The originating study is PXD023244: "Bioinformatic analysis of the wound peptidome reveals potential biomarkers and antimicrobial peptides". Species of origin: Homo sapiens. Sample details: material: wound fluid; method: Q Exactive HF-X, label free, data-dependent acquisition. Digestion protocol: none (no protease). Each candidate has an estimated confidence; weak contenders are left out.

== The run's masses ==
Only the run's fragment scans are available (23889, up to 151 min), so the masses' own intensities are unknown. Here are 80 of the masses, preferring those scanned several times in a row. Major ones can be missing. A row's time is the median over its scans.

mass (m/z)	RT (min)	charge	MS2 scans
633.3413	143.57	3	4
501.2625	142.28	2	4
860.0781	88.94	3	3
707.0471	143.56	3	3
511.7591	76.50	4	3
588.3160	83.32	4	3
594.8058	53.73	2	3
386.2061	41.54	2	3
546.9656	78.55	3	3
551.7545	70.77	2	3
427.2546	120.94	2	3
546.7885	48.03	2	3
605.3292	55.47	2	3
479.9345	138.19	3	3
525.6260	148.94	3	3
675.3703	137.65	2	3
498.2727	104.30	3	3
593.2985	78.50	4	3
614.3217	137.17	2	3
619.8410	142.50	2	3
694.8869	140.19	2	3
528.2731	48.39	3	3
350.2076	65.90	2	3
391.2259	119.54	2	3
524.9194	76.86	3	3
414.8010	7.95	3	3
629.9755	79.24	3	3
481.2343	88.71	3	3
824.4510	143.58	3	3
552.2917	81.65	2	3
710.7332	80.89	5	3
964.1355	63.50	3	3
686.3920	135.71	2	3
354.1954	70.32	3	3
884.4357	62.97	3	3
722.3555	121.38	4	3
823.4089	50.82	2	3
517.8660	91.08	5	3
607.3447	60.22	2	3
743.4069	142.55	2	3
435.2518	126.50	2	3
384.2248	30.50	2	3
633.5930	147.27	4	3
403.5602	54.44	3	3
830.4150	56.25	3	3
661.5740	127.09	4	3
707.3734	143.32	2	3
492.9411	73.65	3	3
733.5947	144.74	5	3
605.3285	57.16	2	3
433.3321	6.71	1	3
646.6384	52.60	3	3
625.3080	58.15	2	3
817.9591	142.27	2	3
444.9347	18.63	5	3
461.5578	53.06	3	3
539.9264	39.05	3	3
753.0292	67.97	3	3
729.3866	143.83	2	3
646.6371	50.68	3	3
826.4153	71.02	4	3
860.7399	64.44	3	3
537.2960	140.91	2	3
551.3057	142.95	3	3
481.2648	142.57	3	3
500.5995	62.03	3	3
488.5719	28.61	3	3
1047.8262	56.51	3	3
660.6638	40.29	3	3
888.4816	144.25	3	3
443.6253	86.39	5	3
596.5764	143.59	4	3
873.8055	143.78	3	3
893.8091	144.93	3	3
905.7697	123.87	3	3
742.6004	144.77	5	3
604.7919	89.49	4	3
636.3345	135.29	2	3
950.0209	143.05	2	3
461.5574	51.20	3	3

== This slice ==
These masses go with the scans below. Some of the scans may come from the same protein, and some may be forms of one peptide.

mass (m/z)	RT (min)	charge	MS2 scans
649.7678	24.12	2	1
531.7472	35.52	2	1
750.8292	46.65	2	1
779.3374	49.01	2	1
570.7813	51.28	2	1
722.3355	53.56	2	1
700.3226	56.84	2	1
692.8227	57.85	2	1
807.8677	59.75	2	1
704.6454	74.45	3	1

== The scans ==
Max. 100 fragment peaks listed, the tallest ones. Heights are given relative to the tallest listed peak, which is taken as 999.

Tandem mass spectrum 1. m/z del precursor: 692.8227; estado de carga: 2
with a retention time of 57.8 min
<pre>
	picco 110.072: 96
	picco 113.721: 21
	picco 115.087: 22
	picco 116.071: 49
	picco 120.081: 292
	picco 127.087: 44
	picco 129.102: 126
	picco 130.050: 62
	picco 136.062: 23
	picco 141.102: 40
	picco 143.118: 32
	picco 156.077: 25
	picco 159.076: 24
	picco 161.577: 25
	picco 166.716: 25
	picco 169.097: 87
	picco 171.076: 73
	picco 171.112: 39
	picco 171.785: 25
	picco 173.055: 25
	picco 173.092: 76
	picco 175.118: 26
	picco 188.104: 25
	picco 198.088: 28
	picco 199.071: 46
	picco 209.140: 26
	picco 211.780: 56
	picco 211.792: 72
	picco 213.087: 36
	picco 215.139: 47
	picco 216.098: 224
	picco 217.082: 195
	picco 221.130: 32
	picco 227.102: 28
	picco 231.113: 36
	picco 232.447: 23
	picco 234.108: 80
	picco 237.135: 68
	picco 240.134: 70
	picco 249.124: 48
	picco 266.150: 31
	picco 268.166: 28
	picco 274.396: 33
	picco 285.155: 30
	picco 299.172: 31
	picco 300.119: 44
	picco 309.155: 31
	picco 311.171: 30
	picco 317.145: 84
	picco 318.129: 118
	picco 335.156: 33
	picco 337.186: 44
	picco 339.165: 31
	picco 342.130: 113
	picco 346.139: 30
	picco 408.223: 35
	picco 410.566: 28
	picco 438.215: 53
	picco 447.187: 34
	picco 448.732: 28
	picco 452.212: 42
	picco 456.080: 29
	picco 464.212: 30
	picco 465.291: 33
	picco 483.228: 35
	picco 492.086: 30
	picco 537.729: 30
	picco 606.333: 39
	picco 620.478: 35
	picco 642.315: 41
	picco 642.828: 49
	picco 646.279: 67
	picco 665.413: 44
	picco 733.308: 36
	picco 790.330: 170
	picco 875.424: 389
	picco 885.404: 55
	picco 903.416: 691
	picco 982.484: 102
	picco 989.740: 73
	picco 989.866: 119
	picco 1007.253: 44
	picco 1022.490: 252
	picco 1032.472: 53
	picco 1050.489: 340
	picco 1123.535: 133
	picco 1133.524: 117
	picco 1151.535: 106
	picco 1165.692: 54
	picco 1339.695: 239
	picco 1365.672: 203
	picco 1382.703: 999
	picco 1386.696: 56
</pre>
Assignments:
y2 +NT 234.108
y3 +T 335.156
b2 +ES 217.082
b6 646.279
b7 +S 733.308
b8 +G 790.330
b9 +I 903.416
b9 2+ 452.212
b10 +F 1050.489
b11 +T 1151.535
y2-H2O 216.098
y3-H2O 317.145
y3-NH3 318.129
y4-H2O 464.212
b2-H2O 199.071
b9-H2O 885.404
b10-H2O 1032.472
b11-H2O 1133.524
a9 875.424
a10 1022.490
a11 1123.535
Imm-F 120.081
Likeliest peptide: ESRGSESGIFTNT (confidence 0.99)
Source protein: Fibrinogen alpha chain (FGA, P02671)

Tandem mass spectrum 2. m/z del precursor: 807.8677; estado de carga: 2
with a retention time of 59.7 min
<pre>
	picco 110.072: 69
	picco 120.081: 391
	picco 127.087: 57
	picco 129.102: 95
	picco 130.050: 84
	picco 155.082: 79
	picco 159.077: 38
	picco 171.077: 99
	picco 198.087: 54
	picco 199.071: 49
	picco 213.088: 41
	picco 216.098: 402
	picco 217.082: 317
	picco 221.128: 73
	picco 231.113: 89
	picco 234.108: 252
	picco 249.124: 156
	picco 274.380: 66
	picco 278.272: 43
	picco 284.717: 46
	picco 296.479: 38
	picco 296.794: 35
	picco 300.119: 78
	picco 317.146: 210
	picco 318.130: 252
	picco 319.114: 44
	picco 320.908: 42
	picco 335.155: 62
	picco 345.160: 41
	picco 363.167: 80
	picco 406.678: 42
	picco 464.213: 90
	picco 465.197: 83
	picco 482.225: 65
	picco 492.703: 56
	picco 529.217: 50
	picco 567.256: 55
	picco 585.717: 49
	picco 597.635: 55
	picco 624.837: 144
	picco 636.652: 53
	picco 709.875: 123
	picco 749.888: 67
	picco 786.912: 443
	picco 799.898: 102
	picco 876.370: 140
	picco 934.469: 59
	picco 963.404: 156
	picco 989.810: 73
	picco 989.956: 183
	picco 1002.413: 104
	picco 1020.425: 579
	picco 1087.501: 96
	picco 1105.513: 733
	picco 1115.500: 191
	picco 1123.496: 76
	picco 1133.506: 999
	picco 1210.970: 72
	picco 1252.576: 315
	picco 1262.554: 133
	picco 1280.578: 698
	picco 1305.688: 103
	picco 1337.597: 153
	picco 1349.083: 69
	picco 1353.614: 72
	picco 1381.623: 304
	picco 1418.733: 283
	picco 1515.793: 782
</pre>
Against scan 1, this peptide measures about 230.09 Da heavier. Shared peaks include that scan's y2 and y3. Moved by the same mass, divided by the ion's charge: scan 1's b6 to 876.370 (b8 here), b7 to 963.404 (b9 here), b8 to 1020.425 (b10 here), b9 to 1133.506 (b11 here), b9 2+ to 567.256 (b11 2+ here).
Assignments:
y2 +NT 234.108
y3 +T 335.155
y4 +F 482.225
b8 876.370
b9 +S 963.404
b10 +G 1020.425
b11 +I 1133.506
b11 2+ 567.256
b12 +F 1280.578
b13 +T 1381.623
y2-H2O 216.098
y2-NH3 217.082
y3-H2O 317.146
y3-NH3 318.130
y4-H2O 464.213
y4-NH3 465.197
b2-H2O 213.088
b10-H2O 1002.413
b11-H2O 1115.500
b12-H2O 1262.554
a11 1105.513
a12 1252.576
internal FT-CO 221.128
internal FT-H2O 231.113
internal FT 249.124
internal FTN 363.167
Imm-F 120.081
Likeliest peptide: ETESRGSESGIFTNT (confidence 0.90)
Source protein: Fibrinogen alpha chain (FGA, P02671)

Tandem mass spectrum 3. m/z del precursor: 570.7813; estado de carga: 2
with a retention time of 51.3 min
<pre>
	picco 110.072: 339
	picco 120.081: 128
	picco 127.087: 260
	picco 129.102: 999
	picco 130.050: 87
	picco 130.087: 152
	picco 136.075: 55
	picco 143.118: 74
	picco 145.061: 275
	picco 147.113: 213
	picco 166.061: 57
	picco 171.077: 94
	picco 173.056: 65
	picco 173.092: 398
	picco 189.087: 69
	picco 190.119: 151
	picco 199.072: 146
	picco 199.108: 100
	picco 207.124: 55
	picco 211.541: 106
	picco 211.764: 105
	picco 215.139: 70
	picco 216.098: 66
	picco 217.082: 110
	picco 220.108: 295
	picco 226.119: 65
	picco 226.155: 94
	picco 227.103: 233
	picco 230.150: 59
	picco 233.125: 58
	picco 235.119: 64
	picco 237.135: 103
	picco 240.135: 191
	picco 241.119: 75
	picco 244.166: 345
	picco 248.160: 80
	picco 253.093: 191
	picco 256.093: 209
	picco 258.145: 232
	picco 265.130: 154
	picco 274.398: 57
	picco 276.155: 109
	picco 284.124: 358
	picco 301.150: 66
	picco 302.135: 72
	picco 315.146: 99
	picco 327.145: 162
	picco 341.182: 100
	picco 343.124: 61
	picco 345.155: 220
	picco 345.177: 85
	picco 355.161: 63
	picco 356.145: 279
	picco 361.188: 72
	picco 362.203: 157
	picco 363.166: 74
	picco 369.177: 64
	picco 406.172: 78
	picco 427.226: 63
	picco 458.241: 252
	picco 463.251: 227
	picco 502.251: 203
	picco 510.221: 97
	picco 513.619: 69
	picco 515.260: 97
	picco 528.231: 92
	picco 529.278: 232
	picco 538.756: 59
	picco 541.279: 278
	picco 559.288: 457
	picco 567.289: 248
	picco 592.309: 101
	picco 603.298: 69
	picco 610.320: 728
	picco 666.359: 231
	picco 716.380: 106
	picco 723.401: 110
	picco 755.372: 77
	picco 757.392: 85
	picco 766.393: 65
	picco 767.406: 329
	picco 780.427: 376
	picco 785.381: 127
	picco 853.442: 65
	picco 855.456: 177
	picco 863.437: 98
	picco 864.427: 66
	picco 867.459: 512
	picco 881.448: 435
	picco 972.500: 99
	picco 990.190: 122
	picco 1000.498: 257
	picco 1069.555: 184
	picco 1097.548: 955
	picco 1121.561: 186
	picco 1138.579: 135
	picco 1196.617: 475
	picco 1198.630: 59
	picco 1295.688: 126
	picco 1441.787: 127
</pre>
Assignments:
y1 +K 147.113
y2 +T 248.160
y3 +N 362.203
y4 +T 463.251
y5 +F 610.320
y6 +I 723.401
y7 +G 780.427
y8 +S 867.459
b2 +GS 145.061
y1-H2O 129.102
y1-NH3 130.087
y2-H2O 230.150
y3-NH3 345.177
y5-H2O 592.309
b3-H2O 256.093
b4-H2O 343.124
Imm-F 120.081
Likeliest peptide: GSESGIFTNTK (confidence 0.99)
Source protein: Fibrinogen alpha chain (FGA, P02671)

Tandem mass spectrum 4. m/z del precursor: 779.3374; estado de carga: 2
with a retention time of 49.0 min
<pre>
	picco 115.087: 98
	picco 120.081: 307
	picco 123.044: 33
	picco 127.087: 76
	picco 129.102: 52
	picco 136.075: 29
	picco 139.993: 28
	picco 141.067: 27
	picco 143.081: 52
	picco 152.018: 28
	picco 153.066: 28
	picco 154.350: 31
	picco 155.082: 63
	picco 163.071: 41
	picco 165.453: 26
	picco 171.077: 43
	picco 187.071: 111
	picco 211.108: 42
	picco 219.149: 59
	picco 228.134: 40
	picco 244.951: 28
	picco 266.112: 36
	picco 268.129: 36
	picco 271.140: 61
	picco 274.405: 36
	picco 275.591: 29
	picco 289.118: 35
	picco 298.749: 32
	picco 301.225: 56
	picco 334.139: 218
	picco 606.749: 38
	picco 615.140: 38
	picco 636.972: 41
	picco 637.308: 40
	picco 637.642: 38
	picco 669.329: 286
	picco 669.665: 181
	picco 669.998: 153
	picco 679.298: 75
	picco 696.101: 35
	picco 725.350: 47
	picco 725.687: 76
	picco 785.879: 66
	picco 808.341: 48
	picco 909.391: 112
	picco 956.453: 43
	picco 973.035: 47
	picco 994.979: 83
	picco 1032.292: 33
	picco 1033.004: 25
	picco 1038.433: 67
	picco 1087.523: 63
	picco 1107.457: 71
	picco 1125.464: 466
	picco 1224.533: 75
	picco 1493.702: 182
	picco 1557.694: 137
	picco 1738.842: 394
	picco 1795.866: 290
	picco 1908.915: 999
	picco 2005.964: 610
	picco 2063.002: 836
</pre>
Assignments:
y2 +SG 163.071
y7 679.298
y8 +E 808.341
y9 +T 909.391
y10 +E 1038.433
y11 +S 1125.464
y12 +V 1224.533
b2 +GE 187.071
b3 +F 334.139
y11-H2O 1107.457
Imm-F 120.081
Likeliest peptide: GEFVSETESRGSESG (confidence 0.99)
Source protein: Fibrinogen alpha chain (FGA, P02671)

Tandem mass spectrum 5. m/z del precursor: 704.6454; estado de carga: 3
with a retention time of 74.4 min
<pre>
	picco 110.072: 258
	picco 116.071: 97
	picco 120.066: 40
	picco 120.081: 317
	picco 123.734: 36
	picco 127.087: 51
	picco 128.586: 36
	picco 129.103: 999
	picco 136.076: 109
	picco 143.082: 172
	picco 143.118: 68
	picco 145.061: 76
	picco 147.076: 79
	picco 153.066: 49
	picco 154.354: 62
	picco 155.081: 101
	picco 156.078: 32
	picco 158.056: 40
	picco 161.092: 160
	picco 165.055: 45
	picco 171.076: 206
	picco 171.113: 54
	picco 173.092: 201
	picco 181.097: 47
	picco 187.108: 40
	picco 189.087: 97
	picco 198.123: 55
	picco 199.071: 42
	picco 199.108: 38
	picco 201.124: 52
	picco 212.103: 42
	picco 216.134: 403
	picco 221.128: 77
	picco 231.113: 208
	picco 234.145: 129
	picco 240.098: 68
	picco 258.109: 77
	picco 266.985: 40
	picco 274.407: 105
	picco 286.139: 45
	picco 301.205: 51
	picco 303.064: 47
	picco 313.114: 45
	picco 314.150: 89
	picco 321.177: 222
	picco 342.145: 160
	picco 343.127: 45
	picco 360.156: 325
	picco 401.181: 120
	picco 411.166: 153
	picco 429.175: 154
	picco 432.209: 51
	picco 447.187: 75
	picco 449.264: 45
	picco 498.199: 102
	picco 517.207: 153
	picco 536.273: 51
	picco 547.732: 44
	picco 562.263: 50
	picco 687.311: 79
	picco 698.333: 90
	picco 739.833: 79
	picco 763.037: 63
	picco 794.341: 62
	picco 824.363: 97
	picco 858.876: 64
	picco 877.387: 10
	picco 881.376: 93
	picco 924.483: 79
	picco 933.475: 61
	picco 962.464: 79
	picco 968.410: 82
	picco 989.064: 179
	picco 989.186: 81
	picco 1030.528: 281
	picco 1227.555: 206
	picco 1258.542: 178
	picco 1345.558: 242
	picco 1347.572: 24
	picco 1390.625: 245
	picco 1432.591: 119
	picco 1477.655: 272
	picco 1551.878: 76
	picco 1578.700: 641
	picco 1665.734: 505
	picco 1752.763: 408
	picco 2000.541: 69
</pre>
Assignments:
y2 +KS 234.145
y3 +S 321.177
y3 2+ 161.092
y6 +TFE 698.333
y11 1227.555
y12 +Y 1390.625
y13 +S 1477.655
y14 +T 1578.700
y15 +S 1665.734
y16 +S 1752.763
b3 +(pyro)-QFT 360.156
b4 +S 447.187
y2-H2O 216.134
y4-H2O 432.209
y15-H2O 2+ 824.363
b3-H2O 342.145
b3-NH3 343.127
b4-H2O 429.175
a2 231.113
internal TS-H2O 171.076
internal TS 189.087
Imm-F 120.081
Imm-Y 136.076
Likeliest peptide: (pyro)-QFTSSTSYNRGDSTFESKS (confidence 0.99)
Source protein: Fibrinogen alpha chain (FGA, P02671)

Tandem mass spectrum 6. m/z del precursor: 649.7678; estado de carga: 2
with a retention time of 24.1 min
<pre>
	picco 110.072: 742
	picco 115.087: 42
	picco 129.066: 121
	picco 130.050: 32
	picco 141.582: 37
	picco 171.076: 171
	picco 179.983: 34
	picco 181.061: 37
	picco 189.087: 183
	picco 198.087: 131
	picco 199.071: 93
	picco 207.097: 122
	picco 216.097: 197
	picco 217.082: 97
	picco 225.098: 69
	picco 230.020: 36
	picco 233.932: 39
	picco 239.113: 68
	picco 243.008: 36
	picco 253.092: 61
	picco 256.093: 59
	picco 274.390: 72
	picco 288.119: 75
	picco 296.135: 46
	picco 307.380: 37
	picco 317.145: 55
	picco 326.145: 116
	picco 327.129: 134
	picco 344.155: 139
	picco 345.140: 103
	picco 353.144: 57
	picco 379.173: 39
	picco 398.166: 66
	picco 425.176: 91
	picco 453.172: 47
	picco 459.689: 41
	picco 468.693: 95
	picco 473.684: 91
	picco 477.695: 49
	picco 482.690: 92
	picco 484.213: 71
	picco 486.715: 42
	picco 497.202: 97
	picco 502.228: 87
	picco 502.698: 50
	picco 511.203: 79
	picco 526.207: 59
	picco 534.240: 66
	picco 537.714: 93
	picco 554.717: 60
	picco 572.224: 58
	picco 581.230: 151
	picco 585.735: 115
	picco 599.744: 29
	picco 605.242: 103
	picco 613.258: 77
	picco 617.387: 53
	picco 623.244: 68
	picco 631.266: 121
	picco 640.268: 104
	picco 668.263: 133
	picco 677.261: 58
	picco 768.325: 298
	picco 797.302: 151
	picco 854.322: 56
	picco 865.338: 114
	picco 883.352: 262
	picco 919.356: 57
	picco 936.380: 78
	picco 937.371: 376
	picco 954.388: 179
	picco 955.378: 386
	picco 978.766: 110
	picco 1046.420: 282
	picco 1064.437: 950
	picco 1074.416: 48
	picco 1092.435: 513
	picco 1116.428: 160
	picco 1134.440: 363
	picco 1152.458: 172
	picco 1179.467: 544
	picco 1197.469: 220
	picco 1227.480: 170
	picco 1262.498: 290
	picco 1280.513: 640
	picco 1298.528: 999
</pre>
Assignments:
y2 +ST 207.097
y3 +H 344.155
y5 +GT 502.228
y6 +E 631.266
y7 +H 768.325
y8 +D 883.352
y9 +A 954.388
y9 2+ 477.695
y11 2+ +SE 585.735
y12 +G 1227.480
b2 +AG 129.066
b3 +S 216.097
b4 +E 345.140
b7 +ADH 668.263
b8 +E 797.302
b9 +G 854.322
b10 +T 955.378
b11 +H 1092.435
b12 +S 1179.467
y2-H2O 189.087
y3-H2O 326.145
y5-H2O 484.213
y6-H2O 613.258
y8-H2O 865.338
y9-H2O 936.380
y9-H2O 2+ 468.693
y11-H2O 1152.458
y12-H2O 2+ 605.242
b3-H2O 198.087
b4-H2O 327.129
b5-H2O 398.166
b10-H2O 937.371
b11-H2O 1074.416
b11-H2O 2+ 537.714
b12-H2O 2+ 581.230
a4 317.145
a7 640.268
a11 1064.437
precursor 1298.528
internal SE-H2O 199.071
internal SE 217.082
internal HS 225.098
internal TH 239.113
internal DH 253.092
internal SEA 288.119
internal GTH 296.135
internal HEGT 425.176
internal EADH 453.172
Imm-H 110.072
Likeliest peptide: AGSEADHEGTHST (confidence 0.99)
Source protein: Fibrinogen alpha chain (FGA, P02671)

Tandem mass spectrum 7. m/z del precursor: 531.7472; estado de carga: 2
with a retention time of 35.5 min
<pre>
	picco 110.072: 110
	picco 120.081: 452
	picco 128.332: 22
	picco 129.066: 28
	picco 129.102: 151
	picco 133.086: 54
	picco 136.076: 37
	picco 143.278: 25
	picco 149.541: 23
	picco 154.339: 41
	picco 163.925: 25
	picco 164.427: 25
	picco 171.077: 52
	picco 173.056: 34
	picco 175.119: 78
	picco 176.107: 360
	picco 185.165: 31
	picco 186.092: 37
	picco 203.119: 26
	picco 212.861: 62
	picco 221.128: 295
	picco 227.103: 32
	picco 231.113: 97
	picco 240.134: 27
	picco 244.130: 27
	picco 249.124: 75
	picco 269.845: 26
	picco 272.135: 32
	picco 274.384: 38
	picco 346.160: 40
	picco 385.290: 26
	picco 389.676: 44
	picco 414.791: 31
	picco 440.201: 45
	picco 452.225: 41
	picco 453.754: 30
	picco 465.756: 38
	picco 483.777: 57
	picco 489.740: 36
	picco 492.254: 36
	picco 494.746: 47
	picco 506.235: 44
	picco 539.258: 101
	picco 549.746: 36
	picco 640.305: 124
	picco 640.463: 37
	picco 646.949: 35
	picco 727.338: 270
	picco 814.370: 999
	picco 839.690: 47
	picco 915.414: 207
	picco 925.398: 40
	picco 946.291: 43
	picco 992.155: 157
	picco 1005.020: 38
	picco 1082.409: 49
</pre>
Assignments:
y1 +R 175.119
y3 +YN 452.225
y4 +S 539.258
y5 +T 640.305
y6 +S 727.338
y7 +S 814.370
y8 +T 915.414
b2 +FT 249.124
y2-NH3 272.135
b2-H2O 231.113
a2 221.128
Imm-F 120.081
Imm-Y 136.076
Likeliest peptide: FTSSTSYNR (confidence 0.99)
Source protein: Fibrinogen alpha chain (FGA, P02671)

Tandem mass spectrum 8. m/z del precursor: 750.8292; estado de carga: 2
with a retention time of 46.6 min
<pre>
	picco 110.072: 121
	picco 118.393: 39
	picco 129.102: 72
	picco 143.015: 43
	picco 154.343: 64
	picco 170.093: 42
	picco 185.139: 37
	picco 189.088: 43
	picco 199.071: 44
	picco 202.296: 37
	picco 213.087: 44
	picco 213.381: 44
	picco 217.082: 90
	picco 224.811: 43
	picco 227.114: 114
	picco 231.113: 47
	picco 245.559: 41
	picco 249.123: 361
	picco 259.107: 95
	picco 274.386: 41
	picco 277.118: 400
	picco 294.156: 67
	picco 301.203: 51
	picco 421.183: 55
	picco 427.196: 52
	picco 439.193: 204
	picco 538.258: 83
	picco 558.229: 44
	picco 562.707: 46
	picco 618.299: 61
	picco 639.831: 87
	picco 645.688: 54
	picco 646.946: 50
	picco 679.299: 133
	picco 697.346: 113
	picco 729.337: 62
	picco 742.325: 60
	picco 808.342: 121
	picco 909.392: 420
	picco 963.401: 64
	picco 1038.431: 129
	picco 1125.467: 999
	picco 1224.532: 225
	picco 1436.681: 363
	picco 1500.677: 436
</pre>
Against scan 4, the neutral mass is about 57.02 Da lighter. Recurring here: scan 4's y7, y8, y10, y11 and y12. Moved by the same mass: that scan's b3 to 277.118 (b2 here).
Assignments:
y7 679.299
y8 +E 808.342
y10 +ET 1038.431
y11 +S 1125.467
y12 +V 1224.532
b2 +EF 277.118
b2-H2O 259.107
a2 249.123
internal SE-CO 189.088
internal SE-H2O 199.071
internal SE 217.082
Likeliest peptide: EFVSETESRGSESG (confidence 0.90)
Source protein: Fibrinogen alpha chain (FGA, P02671)

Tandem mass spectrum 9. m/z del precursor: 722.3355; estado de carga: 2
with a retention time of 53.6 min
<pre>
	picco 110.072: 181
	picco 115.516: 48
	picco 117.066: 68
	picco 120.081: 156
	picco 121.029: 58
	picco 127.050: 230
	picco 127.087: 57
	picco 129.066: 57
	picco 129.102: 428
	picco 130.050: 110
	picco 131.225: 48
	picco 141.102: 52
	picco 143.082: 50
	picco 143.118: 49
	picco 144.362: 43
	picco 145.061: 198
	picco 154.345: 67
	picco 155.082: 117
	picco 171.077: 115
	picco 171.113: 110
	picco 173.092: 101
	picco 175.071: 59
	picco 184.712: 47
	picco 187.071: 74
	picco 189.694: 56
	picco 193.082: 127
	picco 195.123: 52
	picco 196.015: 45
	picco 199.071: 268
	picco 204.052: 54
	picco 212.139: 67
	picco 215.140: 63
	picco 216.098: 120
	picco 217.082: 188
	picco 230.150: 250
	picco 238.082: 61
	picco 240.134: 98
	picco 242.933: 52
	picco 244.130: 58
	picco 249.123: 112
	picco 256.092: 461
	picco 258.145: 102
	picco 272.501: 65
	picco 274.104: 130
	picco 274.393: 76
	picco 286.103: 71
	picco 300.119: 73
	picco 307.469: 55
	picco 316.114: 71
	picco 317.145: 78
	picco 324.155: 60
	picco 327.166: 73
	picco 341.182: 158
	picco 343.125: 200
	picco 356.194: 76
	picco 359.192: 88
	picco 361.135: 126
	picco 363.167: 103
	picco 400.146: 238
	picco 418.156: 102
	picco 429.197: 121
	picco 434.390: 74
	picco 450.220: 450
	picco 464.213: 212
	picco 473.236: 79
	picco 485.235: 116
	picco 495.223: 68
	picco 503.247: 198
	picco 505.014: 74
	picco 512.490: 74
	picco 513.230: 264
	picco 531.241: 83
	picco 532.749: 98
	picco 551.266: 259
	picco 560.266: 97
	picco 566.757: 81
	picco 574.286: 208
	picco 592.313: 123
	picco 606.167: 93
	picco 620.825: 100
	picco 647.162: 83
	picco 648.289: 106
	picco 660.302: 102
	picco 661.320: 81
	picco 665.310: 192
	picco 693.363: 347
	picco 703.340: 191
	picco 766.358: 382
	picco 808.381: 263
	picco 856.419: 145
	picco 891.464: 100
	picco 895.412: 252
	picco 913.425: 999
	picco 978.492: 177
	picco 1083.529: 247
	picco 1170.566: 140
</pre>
Relative to scan 3, this peptide measures about 303.11 Da heavier. Shared peaks include scan 3's b2. Shifted by that mass: scan 3's y1 to 450.220 (y4 here), y2 to 551.266 (y5 here), y3 to 665.310 (y6 here), y4 to 766.358 (y7 here), y5 to 913.425 (y8 here).
Assignments:
y2 +SS 193.082
y4 +KE 450.220
y5 +T 551.266
y6 +N 665.310
y7 +T 766.358
y8 +F 913.425
y10 +GI 1083.529
y11 +S 1170.566
b2 +GS 145.061
b3 +E 274.104
b4 +S 361.135
b5 +G 418.156
b6 +I 531.241
y2-H2O 175.071
y6-NH3 648.289
y8-H2O 895.412
b2-H2O 127.050
b3-H2O 256.092
b4-H2O 343.125
b5-H2O 400.146
b6-H2O 513.230
b7-H2O 660.302
a2 117.066
a6 503.247
internal GI-CO 143.118
internal GI 171.113
internal SE-H2O 199.071
internal TK-H2O 212.139
internal TN 216.098
internal SE 217.082
internal TK 230.150
internal KE-H2O 240.134
internal FT 249.123
internal KE 258.145
internal TNT 317.145
internal TKE-H2O 341.182
internal TKE 359.192
internal FTN 363.167
internal FTNT 464.213
internal NTKE 473.236
Imm-F 120.081
Likeliest peptide: GSESGIFTNTKESS (confidence 0.99)
Source protein: Fibrinogen alpha chain (FGA, P02671)

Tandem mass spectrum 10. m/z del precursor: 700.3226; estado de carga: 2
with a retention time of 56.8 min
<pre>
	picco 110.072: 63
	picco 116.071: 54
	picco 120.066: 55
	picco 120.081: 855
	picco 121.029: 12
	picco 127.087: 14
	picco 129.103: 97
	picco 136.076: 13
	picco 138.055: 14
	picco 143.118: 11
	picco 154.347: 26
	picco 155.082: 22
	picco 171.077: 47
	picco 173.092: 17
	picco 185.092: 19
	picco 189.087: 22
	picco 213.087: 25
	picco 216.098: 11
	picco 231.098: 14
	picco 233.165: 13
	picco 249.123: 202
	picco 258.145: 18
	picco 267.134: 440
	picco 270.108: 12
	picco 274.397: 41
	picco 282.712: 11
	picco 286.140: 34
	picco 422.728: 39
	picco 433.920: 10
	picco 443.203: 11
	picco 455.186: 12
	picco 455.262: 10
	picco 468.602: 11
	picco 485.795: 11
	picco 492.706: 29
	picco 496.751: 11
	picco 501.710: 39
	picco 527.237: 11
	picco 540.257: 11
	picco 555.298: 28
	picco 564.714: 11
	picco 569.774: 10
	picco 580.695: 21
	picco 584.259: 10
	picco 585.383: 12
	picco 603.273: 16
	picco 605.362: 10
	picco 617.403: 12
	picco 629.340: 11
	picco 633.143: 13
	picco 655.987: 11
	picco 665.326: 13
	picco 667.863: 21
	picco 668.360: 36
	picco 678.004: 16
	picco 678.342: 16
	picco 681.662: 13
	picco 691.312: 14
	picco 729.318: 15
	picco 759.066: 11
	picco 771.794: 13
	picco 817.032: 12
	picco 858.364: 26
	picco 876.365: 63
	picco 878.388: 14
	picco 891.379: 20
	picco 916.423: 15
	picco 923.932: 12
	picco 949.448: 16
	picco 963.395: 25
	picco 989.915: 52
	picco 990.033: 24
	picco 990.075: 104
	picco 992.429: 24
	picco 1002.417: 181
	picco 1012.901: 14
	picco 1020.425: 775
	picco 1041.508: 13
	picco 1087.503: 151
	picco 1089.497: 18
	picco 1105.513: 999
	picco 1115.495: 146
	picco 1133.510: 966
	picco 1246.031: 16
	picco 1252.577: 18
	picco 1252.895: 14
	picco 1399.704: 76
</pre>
Against scan 2, the neutral mass is about 215.09 Da lighter. Recurring here: scan 2's b8, b9, b10 and b11. Moved by the same mass: scan 2's y3 to 120.066 (y1 here), y4 to 267.134 (y2 here).
Assignments:
y1 +T 120.066
y2 +F 267.134
b2 +ET 231.098
b5 +ESR 603.273
b8 +GSE 876.365
b9 +S 963.395
b10 +G 1020.425
b11 +I 1133.510
y2-H2O 249.123
y12-H2O 1252.577
b2-H2O 213.087
b7-H2O 729.318
b8-H2O 858.364
b10-H2O 1002.417
b10-H2O 2+ 501.710
b11-H2O 1115.495
a10 992.429
a11 1105.513
precursor-H2O 2+ 691.312
internal SGI 258.145
Imm-F 120.081
Likeliest peptide: ETESRGSESGIFT (confidence 0.99)
Source protein: Fibrinogen alpha chain (FGA, P02671)

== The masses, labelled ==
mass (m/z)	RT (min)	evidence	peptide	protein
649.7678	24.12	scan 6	AGSEADHEGTHST	FGA
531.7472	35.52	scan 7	FTSSTSYNR	FGA
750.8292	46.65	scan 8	EFVSETESRGSESG	FGA
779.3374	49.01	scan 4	GEFVSETESRGSESG	FGA
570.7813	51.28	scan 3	GSESGIFTNTK	FGA
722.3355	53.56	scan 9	GSESGIFTNTKESS	FGA
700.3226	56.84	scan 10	ETESRGSESGIFT	FGA
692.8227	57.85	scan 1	ESRGSESGIFTNT	FGA
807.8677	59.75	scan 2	ETESRGSESGIFTNT	FGA
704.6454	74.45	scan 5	(pyro)-QFTSSTSYNRGDSTFESKS	FGA

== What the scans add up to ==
- Scans 1, 2, 3, 4, 5, 6, 7, 8, 9 and 10: 10 peptides of Fibrinogen alpha chain (FGA, P02671). These scans cover residues 538-561, 582-600 and 607-619 of its 866 residues.